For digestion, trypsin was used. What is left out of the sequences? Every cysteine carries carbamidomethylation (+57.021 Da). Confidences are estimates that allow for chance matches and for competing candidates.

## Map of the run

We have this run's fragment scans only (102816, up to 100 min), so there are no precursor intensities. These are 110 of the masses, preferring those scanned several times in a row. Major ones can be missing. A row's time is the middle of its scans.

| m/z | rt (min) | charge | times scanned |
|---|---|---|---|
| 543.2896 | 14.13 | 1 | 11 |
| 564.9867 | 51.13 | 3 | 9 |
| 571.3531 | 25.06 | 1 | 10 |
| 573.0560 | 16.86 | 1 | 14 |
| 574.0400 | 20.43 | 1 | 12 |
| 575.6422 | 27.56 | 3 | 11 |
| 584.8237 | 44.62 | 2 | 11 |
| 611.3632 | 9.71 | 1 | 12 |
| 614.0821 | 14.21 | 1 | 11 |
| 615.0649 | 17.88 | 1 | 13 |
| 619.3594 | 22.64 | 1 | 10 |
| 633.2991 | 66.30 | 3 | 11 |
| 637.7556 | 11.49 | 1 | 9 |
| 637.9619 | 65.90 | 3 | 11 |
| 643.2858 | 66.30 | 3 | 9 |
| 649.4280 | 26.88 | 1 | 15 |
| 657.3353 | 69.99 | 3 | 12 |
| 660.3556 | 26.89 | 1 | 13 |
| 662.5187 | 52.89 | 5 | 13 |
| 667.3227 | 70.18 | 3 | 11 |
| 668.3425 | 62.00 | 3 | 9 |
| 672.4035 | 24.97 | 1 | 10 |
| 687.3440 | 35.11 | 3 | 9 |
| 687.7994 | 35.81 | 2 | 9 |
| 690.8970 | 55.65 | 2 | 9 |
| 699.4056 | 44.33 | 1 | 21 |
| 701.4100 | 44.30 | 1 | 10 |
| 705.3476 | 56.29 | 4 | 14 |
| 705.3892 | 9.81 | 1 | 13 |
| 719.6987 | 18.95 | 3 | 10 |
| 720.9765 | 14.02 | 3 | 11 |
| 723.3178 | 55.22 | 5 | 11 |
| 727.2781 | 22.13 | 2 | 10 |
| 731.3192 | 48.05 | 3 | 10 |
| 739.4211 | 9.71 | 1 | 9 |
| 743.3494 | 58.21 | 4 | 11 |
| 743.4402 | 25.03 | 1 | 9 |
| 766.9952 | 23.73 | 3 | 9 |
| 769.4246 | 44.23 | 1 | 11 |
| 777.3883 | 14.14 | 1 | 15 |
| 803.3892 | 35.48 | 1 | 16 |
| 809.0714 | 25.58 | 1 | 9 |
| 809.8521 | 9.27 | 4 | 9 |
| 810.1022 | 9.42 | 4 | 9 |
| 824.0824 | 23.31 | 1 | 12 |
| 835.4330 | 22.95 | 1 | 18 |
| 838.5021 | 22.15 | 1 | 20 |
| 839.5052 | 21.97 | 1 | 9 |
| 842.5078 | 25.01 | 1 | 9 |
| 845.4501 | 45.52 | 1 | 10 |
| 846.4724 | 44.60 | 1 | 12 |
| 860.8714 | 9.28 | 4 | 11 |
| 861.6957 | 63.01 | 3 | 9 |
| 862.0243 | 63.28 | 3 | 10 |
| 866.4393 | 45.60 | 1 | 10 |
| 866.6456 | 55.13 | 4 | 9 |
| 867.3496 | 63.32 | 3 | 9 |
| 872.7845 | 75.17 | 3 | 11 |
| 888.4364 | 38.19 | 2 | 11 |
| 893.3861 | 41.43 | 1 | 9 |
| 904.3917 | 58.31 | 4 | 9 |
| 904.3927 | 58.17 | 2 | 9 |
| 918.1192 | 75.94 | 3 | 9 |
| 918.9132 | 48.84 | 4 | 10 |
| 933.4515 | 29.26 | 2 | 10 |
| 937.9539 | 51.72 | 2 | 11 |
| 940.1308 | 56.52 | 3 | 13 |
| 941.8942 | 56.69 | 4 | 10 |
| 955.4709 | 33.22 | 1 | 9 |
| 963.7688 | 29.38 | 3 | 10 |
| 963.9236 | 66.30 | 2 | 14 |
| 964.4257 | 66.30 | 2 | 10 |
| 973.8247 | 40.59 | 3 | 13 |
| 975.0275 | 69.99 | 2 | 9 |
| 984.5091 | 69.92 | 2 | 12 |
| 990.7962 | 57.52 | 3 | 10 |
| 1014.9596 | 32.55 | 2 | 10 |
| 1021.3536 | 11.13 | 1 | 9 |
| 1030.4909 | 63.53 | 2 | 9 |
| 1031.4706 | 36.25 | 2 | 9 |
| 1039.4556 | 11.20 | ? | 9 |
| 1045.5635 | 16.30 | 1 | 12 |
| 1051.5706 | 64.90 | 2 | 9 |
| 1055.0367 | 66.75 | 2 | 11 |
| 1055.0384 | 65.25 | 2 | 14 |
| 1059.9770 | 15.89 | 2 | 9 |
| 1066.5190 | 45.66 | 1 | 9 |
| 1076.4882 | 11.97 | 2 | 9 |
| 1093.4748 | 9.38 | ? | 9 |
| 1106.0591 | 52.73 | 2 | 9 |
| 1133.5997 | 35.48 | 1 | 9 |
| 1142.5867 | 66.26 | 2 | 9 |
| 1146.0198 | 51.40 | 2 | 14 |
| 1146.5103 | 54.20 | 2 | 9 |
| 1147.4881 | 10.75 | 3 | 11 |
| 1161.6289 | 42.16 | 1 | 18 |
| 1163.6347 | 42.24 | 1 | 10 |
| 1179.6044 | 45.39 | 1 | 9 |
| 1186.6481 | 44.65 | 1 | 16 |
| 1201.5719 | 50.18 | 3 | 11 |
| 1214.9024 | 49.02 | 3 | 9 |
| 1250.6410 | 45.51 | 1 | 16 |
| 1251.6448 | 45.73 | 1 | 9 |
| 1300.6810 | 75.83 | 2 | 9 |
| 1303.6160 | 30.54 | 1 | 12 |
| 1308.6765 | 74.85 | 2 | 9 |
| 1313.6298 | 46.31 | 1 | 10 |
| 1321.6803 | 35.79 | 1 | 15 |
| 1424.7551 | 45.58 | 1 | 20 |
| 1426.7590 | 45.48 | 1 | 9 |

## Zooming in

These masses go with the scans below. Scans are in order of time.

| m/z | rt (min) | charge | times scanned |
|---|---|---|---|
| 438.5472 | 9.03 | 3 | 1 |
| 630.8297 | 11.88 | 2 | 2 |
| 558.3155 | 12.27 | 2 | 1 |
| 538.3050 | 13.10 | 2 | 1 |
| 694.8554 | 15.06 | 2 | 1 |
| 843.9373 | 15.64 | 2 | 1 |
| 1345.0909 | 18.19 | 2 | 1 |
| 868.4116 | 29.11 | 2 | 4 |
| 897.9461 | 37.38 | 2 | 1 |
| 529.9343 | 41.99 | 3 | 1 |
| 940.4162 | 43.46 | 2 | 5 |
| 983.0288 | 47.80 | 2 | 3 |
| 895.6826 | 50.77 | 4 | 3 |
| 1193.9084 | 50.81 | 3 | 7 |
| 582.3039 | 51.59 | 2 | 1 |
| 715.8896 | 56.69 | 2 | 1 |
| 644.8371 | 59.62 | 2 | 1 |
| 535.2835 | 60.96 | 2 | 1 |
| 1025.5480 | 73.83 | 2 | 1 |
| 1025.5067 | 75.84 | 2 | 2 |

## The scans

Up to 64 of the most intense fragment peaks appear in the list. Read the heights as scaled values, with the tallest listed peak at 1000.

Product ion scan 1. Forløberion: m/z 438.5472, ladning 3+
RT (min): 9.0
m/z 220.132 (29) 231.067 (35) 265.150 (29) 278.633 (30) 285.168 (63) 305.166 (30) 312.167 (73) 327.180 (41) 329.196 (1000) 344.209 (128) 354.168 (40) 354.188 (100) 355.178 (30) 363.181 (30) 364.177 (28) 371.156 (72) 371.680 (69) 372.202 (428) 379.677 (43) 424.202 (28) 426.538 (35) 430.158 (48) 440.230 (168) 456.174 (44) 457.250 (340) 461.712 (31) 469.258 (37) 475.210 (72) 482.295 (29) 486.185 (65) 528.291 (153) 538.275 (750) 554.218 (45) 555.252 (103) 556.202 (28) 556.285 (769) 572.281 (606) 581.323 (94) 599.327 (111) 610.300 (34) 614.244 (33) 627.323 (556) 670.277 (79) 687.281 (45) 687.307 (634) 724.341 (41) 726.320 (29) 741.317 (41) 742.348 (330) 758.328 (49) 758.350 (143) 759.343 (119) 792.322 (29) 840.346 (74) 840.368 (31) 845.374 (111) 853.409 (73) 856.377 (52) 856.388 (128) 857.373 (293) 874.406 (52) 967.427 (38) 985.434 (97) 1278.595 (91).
Best candidate: RQSPSADDQPGR [0.99]
Annotation:
| m/z | ion |
|---|---|
| 329.196 | y3 |
| 457.250 | y4 |
| 572.281 | y5 |
| 687.307 | y6 |
| 758.350 | y7 |
| 379.677 | y7++ |
| 845.374 | y8 |
| 285.168 | b2 |
| 372.202 | b3 |
| 469.258 | b4 |
| 556.285 | b5 |
| 627.323 | b6 |
| 742.348 | b7 |
| 371.680 | b7++ |
| 857.373 | b8 |
| 985.434 | b9 |
| 312.167 | y3-NH3 |
| 440.230 | y4-NH3 |
| 555.252 | y5-NH3 |
| 670.277 | y6-NH3 |
| 741.317 | y7-NH3 |
| 371.156 | y7-NH3++ |
| 354.188 | b3-H2O |
| 355.178 | b3-NH3 |
| 538.275 | b5-H2O |
| 610.300 | b6-NH3 |
| 724.341 | b7-H2O |
| 840.346 | b8-NH3 |
| 967.427 | b9-H2O |
| 344.209 | a3 |
| 528.291 | a5 |
| 599.327 | a6 |
| 430.158 | int ADDQ |
| 456.174 | int DDQP |
| 486.185 | int PSADD |
| 614.244 | int PSADDQ |

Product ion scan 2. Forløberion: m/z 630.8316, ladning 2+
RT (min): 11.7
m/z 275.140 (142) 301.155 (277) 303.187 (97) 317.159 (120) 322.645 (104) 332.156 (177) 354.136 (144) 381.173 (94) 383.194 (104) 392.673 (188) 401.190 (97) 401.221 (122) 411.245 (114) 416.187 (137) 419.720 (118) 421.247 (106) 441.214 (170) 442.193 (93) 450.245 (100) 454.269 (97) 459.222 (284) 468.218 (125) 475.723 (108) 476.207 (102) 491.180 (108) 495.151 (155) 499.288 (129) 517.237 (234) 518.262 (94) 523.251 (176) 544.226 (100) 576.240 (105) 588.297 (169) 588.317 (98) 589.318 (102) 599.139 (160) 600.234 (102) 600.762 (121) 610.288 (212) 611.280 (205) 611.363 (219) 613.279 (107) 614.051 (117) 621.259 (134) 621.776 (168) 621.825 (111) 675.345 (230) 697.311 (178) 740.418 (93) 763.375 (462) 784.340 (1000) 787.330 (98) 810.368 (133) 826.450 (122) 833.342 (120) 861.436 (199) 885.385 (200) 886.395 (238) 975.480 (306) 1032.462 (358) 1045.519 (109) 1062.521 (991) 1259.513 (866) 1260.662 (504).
Best candidate: VVSGGVSSEGVQR [0.99]
Annotation:
| m/z | ion |
|---|---|
| 588.317 | y5 |
| 675.345 | y6 |
| 861.436 | y8 |
| 975.480 | y10 |
| 1062.521 | y11 |
| 499.288 | b6 |
| 523.251 | y11-NH3++ |
| 621.825 | precursor-H2O++ |
| 1260.662 | precursor |

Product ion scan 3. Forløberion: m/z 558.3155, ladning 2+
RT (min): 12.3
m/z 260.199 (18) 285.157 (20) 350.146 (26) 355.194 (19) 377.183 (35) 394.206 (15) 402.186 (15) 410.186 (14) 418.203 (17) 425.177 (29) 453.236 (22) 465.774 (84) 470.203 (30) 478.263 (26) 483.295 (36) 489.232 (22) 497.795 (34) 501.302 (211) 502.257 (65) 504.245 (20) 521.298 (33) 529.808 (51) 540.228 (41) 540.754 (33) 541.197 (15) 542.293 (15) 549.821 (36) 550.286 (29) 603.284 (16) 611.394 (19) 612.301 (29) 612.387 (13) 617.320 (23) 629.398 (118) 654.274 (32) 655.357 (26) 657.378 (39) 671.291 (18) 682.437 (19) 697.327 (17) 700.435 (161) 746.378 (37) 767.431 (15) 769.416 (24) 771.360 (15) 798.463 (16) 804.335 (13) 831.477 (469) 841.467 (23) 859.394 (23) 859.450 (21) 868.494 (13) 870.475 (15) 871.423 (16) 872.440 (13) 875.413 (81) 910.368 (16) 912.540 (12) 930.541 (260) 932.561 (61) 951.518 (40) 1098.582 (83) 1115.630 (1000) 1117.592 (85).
Best candidate: GQVMAKPGSIK [0.99]
Annotation:
| m/z | ion |
|---|---|
| 260.199 | y2 |
| 501.302 | y5 |
| 629.398 | y6 |
| 700.435 | y7 |
| 831.477 | y8 |
| 930.541 | y9 |
| 465.774 | y9++ |
| 529.808 | y10++ |
| 285.157 | b3 |
| 769.416 | b8 |
| 483.295 | y5-H2O |
| 611.394 | y6-H2O |
| 682.437 | y7-H2O |
| 912.540 | y9-H2O |
| 521.298 | y10-NH3++ |
| 470.203 | b5-NH3 |
| 951.518 | b10-H2O |
| 1115.630 | precursor |

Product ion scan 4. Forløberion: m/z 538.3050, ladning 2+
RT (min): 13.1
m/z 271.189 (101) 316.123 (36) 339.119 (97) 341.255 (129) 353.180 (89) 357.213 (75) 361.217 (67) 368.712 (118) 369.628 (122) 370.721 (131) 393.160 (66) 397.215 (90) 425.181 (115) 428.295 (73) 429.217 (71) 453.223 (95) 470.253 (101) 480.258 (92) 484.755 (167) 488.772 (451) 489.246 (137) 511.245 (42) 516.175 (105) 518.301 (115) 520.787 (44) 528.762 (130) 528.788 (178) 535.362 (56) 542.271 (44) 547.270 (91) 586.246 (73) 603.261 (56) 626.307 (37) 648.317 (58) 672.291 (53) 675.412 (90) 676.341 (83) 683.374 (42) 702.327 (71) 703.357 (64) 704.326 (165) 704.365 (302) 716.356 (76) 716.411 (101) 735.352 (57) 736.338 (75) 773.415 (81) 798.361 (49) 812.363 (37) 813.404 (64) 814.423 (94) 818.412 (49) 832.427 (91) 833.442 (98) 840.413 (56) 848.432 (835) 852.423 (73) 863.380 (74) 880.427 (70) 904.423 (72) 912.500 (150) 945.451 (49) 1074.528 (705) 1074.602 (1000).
Best candidate: VKLSTEGVDK [0.99]
Annotation:
| m/z | ion |
|---|---|
| 547.270 | y5 |
| 648.317 | y6 |
| 735.352 | y7 |
| 848.432 | y8 |
| 488.772 | y9++ |
| 341.255 | b3 |
| 428.295 | b4 |
| 480.258 | y9-NH3++ |

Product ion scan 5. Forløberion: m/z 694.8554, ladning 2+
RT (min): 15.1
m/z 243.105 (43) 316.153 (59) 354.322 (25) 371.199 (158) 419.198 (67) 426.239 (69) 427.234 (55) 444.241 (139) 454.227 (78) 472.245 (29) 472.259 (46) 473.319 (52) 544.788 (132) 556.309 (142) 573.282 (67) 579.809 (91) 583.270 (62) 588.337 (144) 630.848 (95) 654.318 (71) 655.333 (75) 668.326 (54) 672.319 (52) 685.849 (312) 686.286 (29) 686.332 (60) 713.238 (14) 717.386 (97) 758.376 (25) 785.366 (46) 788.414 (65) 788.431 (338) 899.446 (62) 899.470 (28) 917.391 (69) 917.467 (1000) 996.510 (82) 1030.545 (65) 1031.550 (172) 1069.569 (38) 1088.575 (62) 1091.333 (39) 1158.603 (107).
Best candidate: ETAGIEAEDVAKR [0.99]
Annotation:
| m/z | ion |
|---|---|
| 473.319 | y4 |
| 588.337 | y5 |
| 717.386 | y6 |
| 788.431 | y7 |
| 917.467 | y8 |
| 1030.545 | y9 |
| 1158.603 | y11 |
| 579.809 | y11++ |
| 472.245 | b5 |
| 672.319 | b7 |
| 899.470 | y8-H2O |
| 1069.569 | y10-H2O |
| 454.227 | b5-H2O |
| 583.270 | b6-H2O |
| 654.318 | b7-H2O |
| 444.241 | a5 |
| 685.849 | precursor-H2O++ |
| 686.332 | precursor-NH3++ |

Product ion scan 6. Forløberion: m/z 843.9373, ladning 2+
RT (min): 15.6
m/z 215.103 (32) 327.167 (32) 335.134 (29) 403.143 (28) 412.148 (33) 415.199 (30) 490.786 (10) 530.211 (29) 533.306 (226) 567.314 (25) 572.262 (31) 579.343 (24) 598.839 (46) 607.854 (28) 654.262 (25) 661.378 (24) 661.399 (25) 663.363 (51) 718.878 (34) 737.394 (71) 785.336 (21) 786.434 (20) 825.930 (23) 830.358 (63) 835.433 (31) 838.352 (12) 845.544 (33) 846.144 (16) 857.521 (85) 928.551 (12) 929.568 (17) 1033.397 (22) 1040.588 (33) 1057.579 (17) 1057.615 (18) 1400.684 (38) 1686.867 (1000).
Best candidate: DVEEGTGAAPVKGSTIR [0.99]
Annotation:
| m/z | ion |
|---|---|
| 533.306 | y5 |
| 661.399 | y6 |
| 857.521 | y8 |
| 928.551 | y9 |
| 579.343 | y12++ |
| 607.854 | y13++ |
| 786.434 | y16++ |
| 215.103 | b2 |
| 530.211 | b5 |
| 830.358 | b9 |
| 598.839 | y13-H2O++ |
| 663.363 | y14-H2O++ |
| 835.433 | precursor-NH3++ |
| 1686.867 | precursor |

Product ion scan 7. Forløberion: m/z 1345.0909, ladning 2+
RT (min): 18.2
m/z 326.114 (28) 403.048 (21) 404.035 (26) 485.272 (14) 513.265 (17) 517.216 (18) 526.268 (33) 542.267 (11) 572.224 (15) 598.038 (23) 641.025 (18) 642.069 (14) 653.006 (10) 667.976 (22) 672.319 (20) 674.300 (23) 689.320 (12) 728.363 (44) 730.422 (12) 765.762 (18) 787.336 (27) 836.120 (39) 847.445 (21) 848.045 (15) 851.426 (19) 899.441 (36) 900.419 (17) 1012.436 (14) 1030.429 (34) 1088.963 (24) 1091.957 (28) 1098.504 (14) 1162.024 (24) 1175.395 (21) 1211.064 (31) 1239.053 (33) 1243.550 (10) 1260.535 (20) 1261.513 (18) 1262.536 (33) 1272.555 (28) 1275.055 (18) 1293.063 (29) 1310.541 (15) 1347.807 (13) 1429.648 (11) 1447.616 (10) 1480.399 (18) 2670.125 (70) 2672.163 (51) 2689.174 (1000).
Best candidate: VDNALQSGNSQESVTEQDSKDSTYS [0.90]
Annotation:
| m/z | ion |
|---|---|
| 572.224 | y5 |
| 787.336 | y7 |
| 1030.429 | y9 |
| 1260.535 | y11 |
| 1088.963 | y20++ |
| 513.265 | b5 |
| 728.363 | b7 |
| 1243.550 | b12 |
| 1429.648 | b14 |
| 1012.436 | y9-H2O |
| 485.272 | a5 |
| 2689.174 | precursor |

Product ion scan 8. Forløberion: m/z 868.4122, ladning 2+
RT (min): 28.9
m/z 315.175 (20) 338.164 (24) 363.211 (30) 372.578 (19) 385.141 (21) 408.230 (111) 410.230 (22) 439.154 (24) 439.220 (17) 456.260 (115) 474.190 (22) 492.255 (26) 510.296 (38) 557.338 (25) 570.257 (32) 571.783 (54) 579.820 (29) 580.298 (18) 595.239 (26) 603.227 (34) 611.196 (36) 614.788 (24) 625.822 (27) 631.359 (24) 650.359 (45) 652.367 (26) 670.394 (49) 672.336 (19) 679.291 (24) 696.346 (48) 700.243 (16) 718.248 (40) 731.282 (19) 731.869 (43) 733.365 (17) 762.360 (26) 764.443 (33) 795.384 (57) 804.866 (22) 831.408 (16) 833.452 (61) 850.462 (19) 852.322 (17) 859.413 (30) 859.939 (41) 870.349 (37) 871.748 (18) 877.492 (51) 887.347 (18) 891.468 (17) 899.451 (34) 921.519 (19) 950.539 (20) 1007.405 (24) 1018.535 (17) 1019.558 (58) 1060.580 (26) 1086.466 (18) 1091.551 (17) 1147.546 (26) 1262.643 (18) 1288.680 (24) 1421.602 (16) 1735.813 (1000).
Best candidate: SDAEAEDPASIEAFRK [0.90]
Annotation:
| m/z | ion |
|---|---|
| 650.359 | y5 |
| 850.462 | y7 |
| 921.519 | y8 |
| 1262.643 | y11 |
| 731.869 | y13++ |
| 474.190 | b5 |
| 603.227 | b6 |
| 718.248 | b7 |
| 1086.466 | b11 |
| 833.452 | y7-NH3 |
| 385.141 | b4-H2O |
| 700.243 | b7-H2O |
| 859.413 | precursor-H2O++ |
| 1735.813 | precursor |

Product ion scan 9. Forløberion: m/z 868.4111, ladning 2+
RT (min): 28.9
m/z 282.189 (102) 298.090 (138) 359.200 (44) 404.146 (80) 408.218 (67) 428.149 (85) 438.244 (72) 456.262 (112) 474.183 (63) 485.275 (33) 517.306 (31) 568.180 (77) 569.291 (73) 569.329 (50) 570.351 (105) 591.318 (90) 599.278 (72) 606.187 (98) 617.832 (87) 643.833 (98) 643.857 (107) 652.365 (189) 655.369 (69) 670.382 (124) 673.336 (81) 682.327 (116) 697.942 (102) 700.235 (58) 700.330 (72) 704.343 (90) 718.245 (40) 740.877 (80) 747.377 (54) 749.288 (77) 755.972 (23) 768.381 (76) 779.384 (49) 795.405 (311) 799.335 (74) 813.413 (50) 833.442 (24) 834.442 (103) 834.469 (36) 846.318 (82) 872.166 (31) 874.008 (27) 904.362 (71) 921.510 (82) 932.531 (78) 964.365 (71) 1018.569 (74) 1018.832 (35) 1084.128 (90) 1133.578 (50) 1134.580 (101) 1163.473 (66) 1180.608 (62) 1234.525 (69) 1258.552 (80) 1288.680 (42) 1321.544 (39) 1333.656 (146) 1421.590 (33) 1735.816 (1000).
The same precursor as scan 8 and at about the same time. Recurring here: scan 8's b5, b7 and y8.
Best candidate: SDAEAEDPASIEAFRK [0.90]
Annotation:
| m/z | ion |
|---|---|
| 921.510 | y8 |
| 1018.569 | y9 |
| 1133.578 | y10 |
| 1333.656 | y12 |
| 474.183 | b5 |
| 718.245 | b7 |
| 833.442 | y7-NH3 |
| 700.235 | b7-H2O |

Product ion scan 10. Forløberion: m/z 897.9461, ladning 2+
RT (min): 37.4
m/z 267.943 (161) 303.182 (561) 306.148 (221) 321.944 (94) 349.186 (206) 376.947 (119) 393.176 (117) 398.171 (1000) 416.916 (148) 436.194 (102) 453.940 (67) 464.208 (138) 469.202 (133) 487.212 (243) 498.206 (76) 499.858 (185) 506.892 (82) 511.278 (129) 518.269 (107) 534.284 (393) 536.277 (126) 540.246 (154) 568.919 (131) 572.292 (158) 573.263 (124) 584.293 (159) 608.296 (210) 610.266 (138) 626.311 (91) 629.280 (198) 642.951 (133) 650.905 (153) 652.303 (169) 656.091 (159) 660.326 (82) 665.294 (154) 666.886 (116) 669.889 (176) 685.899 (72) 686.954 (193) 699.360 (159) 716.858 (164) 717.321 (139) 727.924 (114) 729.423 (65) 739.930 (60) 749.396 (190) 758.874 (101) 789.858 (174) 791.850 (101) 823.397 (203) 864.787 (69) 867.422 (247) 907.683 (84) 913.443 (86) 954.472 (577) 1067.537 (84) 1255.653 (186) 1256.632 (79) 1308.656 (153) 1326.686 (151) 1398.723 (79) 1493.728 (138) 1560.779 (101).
Best candidate: AYYAASTLGGLTHADQR [0.99]
Annotation:
| m/z | ion |
|---|---|
| 303.182 | y2 |
| 626.311 | y5 |
| 954.472 | y9 |
| 534.284 | y10++ |
| 1255.653 | y12 |
| 1326.686 | y13 |
| 699.360 | y14++ |
| 1560.779 | y15 |
| 398.171 | b3 |
| 469.202 | b4 |
| 540.246 | b5 |
| 608.296 | y5-H2O |
| 1308.656 | y13-H2O |
| 823.397 | b8-H2O |
| 306.148 | int YAA |
| 393.176 | int YAAS |

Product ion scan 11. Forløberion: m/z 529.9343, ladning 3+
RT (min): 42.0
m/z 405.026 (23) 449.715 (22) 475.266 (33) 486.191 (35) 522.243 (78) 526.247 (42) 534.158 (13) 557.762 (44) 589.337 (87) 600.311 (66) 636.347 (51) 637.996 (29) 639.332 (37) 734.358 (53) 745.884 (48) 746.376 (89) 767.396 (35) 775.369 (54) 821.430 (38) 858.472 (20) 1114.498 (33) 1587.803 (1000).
Best candidate: PGYAHLQMTDVISR [0.99]
Annotation:
| m/z | ion |
|---|---|
| 589.337 | y5 |
| 821.430 | y7 |
| 600.311 | y10++ |
| 745.884 | y13++ |
| 526.247 | b5 |
| 639.332 | b6 |
| 767.396 | b7 |
| 449.715 | b8++ |
| 1114.498 | b10 |
| 557.762 | b10++ |
| 1587.803 | precursor |

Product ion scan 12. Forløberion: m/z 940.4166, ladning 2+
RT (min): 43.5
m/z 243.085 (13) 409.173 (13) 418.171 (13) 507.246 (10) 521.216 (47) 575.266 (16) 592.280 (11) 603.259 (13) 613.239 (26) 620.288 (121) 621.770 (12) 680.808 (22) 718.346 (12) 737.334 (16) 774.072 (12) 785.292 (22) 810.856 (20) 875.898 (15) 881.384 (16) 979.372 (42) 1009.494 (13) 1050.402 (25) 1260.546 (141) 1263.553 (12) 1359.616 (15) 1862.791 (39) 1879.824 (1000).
Best candidate: MQFNVPIAGHGDCYDR [0.99]
Annotation:
| m/z | ion |
|---|---|
| 613.239 | y4 |
| 785.292 | y6 |
| 979.372 | y8 |
| 1050.402 | y9 |
| 1260.546 | y11 |
| 1359.616 | y12 |
| 737.334 | y13++ |
| 521.216 | b4 |
| 620.288 | b5 |
| 621.770 | y11-H2O++ |
| 603.259 | b5-NH3 |
| 1879.824 | precursor |

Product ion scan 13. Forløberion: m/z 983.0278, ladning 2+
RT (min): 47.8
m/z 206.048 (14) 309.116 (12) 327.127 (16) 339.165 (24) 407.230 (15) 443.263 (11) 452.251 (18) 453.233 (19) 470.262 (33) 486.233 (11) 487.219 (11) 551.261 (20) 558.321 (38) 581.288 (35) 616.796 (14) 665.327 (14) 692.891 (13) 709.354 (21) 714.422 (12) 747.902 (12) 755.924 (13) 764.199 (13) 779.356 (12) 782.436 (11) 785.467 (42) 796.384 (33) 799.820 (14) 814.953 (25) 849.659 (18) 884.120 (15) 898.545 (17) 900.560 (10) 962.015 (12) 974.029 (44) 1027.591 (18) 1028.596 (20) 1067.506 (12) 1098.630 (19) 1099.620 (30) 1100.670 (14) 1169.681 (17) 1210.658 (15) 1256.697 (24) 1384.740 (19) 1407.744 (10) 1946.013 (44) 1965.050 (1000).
Best candidate: not identified

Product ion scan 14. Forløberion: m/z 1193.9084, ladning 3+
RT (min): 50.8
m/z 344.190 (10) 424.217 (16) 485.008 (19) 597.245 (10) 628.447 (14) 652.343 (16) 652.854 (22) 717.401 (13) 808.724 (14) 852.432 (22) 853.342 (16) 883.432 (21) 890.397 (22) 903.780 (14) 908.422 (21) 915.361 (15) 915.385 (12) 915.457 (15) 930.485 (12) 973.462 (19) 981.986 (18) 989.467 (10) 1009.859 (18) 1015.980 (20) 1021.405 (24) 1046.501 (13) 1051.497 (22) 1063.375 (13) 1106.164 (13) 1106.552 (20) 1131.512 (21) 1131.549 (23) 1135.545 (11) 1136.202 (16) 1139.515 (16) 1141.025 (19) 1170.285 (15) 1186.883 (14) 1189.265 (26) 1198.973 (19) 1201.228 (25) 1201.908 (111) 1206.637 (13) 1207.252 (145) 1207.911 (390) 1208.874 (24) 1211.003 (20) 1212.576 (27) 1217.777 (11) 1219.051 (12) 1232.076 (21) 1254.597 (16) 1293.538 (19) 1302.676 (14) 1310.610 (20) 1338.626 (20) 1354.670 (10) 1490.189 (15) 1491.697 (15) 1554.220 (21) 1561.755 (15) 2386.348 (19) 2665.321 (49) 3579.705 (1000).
Best candidate: SQGANPSGSEPGKLPAASQPDDDAPSTSAAASVGWLR [0.90]
Annotation:
| m/z | ion |
|---|---|
| 717.401 | y6 |
| 1302.676 | y13 |
| 908.422 | y18++ |
| 1015.980 | y20++ |
| 1051.497 | y21++ |
| 1135.545 | y23++ |
| 2665.321 | y27 |
| 1561.755 | y32++ |
| 915.385 | b10 |
| 1310.610 | b14 |
| 1046.501 | b22++ |
| 1139.515 | b24++ |
| 3579.705 | precursor |

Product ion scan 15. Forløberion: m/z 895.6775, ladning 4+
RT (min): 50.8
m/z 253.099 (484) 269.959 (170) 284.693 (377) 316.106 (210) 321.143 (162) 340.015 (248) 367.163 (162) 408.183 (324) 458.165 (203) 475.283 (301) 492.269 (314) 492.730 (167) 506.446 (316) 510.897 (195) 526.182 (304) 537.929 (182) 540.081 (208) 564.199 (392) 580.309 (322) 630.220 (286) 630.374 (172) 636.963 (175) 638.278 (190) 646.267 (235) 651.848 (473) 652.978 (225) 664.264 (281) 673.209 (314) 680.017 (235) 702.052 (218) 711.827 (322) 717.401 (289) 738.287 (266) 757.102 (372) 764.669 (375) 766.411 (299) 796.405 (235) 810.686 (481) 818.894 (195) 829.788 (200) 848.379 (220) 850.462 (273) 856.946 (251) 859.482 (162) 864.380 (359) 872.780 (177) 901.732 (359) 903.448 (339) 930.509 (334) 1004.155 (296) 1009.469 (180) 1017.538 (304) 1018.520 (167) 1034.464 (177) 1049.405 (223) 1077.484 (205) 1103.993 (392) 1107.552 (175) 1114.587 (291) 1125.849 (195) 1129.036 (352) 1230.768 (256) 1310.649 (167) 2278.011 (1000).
Best candidate: SQGANPSGSEPGKLPAASQPDDDAPSTSAAASVGWLR [0.90]
Annotation:
| m/z | ion |
|---|---|
| 630.374 | y5 |
| 717.401 | y6 |
| 859.482 | y8 |
| 930.509 | y9 |
| 1017.538 | y10 |
| 651.848 | y13++ |
| 1310.649 | b14 |
| 818.894 | b18++ |
| 1103.993 | b23++ |
| 2278.011 | b24 |

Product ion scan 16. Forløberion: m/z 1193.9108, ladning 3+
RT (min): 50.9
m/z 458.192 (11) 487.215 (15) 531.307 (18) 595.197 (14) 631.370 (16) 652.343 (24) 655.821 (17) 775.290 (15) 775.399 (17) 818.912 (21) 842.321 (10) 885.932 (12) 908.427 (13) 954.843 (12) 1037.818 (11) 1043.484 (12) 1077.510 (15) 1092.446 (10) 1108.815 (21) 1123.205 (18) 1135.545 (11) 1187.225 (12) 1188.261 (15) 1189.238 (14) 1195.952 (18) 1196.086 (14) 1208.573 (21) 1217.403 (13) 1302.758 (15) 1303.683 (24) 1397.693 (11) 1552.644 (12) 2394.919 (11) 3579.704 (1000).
Best candidate: SQGANPSGSEPGKLPAASQPDDDAPSTSAAASVGWLR [0.60]; else anything else [0.40]
Annotation:
| m/z | ion |
|---|---|
| 531.307 | y4 |
| 908.427 | y18++ |
| 1135.545 | y23++ |
| 1397.693 | y28++ |
| 458.192 | b5 |
| 655.821 | b14++ |
| 775.399 | b17++ |
| 818.912 | b18++ |
| 3579.704 | precursor |

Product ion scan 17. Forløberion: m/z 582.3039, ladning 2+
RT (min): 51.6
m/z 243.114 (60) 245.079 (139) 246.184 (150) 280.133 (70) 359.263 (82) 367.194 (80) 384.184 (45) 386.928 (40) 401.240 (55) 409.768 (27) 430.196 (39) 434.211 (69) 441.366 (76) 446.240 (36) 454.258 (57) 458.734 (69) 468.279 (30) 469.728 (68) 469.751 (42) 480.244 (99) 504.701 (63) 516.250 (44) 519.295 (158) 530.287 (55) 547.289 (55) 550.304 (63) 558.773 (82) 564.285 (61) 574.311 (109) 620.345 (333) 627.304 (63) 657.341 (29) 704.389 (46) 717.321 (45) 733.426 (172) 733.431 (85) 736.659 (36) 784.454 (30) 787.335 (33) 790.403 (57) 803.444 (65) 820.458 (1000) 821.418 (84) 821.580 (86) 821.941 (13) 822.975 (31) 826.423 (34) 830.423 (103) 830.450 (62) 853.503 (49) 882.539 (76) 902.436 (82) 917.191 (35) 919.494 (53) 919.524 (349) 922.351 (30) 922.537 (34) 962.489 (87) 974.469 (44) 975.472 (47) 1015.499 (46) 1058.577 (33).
Best candidate: N[Deamidated]Q[Deamidated]VSLTCLVK [0.98]
Annotation:
| m/z | ion |
|---|---|
| 246.184 | y2 |
| 359.263 | y3 |
| 519.295 | y4 |
| 620.345 | y5 |
| 733.426 | y6 |
| 820.458 | y7 |
| 919.524 | y8 |
| 245.079 | b2 |
| 803.444 | y7-NH3 |
| 627.304 | b6-H2O |
| 787.335 | b7-H2O |
| 401.240 | int VSLT |

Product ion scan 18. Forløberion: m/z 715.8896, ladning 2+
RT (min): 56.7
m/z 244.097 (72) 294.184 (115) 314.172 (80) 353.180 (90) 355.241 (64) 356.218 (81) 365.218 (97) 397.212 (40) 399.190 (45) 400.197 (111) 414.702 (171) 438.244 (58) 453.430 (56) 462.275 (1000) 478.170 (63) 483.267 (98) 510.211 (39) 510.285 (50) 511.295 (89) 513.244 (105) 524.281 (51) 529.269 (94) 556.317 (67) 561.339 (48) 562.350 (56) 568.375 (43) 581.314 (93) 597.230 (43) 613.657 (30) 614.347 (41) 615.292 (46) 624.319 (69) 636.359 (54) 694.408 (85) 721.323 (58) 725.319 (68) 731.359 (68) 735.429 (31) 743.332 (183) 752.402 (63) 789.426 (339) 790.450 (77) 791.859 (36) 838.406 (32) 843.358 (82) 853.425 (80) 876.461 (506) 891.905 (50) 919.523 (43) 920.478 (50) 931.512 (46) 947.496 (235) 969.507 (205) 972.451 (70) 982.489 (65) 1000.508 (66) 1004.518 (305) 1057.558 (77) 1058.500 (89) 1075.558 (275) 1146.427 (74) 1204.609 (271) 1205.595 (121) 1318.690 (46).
Best candidate: LLEAGASPMVPAFK [0.99]
Annotation:
| m/z | ion |
|---|---|
| 294.184 | y2 |
| 365.218 | y3 |
| 462.275 | y4 |
| 561.339 | y5 |
| 789.426 | y7 |
| 876.461 | y8 |
| 947.496 | y9 |
| 1004.518 | y10 |
| 1075.558 | y11 |
| 1204.609 | y12 |
| 356.218 | b3 |
| 969.507 | b10 |
| 1057.558 | y11-H2O |
| 529.269 | y11-H2O++ |
| 314.172 | int LEA |

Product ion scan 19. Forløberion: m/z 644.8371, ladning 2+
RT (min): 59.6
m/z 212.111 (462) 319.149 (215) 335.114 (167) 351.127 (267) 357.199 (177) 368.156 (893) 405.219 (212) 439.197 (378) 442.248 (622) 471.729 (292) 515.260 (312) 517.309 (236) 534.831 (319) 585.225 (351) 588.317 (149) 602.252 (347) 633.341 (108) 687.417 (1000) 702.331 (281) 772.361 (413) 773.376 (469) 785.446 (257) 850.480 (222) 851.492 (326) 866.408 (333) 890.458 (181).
Best candidate: [Gln->pyro-Glu]-QQQAYAVWLAK [0.90]
Annotation:
| m/z | ion |
|---|---|
| 517.309 | y4 |
| 687.417 | y6 |
| 850.480 | y7 |
| 368.156 | b3 |
| 439.197 | b4 |
| 602.252 | b5 |
| 772.361 | b7 |
| 351.127 | b3-NH3 |
| 585.225 | b5-NH3 |

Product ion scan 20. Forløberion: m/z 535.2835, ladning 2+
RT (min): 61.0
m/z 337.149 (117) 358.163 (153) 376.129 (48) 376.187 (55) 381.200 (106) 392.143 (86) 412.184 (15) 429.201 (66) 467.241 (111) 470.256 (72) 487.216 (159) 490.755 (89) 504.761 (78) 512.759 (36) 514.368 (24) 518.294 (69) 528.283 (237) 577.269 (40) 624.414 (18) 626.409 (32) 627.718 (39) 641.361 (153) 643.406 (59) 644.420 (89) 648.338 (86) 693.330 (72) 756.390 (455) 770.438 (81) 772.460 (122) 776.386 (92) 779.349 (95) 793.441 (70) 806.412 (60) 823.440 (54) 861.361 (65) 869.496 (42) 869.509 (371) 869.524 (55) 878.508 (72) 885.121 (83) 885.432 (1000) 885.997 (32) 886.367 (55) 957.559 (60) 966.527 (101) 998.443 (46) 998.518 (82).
Best candidate: AIEDLFFSK [0.99]
Annotation:
| m/z | ion |
|---|---|
| 528.283 | y4 |
| 641.361 | y5 |
| 756.390 | y6 |
| 885.432 | y7 |
| 998.518 | y8 |
| 429.201 | b4 |
| 490.755 | y8-H2O++ |
| 358.163 | int IED |
| 376.187 | int DLF |

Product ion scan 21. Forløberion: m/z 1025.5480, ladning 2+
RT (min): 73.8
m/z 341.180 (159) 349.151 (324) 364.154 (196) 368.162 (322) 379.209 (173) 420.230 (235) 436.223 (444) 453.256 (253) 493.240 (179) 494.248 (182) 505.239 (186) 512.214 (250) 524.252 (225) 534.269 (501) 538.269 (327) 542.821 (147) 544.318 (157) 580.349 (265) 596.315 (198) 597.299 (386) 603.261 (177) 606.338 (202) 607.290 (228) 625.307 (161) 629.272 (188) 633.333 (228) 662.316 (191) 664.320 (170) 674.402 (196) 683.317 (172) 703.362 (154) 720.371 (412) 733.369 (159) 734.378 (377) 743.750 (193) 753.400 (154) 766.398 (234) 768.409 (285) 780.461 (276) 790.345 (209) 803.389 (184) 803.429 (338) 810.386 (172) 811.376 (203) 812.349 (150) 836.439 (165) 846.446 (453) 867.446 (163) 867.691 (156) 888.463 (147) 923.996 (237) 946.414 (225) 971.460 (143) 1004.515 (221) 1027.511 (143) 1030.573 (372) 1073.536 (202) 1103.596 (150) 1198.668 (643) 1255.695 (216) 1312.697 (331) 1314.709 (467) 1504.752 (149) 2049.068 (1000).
Best candidate: GFYLGSIGGPAAILAQNCIK [0.99]
Annotation:
| m/z | ion |
|---|---|
| 420.230 | y3 |
| 534.269 | y4 |
| 662.316 | y5 |
| 733.369 | y6 |
| 846.446 | y7 |
| 1030.573 | y9 |
| 1198.668 | y11 |
| 1255.695 | y12 |
| 1312.697 | y13 |
| 368.162 | b3 |
| 538.269 | b5 |
| 625.307 | b6 |
| 607.290 | b6-H2O |
| 720.371 | b7-H2O |
| 1073.536 | b12-H2O |

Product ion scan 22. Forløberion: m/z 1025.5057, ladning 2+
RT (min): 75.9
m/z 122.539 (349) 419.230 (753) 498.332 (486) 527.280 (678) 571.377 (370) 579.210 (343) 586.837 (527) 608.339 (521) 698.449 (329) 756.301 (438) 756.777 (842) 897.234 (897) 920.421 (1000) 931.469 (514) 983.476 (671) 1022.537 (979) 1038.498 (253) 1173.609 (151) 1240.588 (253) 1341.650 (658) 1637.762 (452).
Best candidate: not identified

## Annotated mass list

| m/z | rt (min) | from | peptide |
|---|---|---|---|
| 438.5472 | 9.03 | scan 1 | RQSPSADDQPGR |
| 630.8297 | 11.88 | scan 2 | VVSGGVSSEGVQR |
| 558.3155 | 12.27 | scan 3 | GQVMAKPGSIK |
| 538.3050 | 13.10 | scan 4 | VKLSTEGVDK |
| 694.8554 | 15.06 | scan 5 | ETAGIEAEDVAKR |
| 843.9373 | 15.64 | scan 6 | DVEEGTGAAPVKGSTIR |
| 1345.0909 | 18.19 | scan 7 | VDNALQSGNSQESVTEQDSKDSTYS |
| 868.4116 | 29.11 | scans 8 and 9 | SDAEAEDPASIEAFRK |
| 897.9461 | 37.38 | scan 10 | AYYAASTLGGLTHADQR |
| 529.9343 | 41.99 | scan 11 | PGYAHLQMTDVISR |
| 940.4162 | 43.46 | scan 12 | MQFNVPIAGHGDCYDR |
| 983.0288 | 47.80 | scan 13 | unlabelled |
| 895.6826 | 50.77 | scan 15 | SQGANPSGSEPGKLPAASQPDDDAPSTSAAASVGWLR |
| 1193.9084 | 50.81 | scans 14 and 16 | SQGANPSGSEPGKLPAASQPDDDAPSTSAAASVGWLR |
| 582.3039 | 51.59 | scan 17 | N[Deamidated]Q[Deamidated]VSLTCLVK |
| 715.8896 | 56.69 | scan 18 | LLEAGASPMVPAFK |
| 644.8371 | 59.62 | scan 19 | [Gln->pyro-Glu]-QQQAYAVWLAK |
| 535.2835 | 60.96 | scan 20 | AIEDLFFSK |
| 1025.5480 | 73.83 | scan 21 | GFYLGSIGGPAAILAQNCIK |
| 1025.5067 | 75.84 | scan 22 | unlabelled |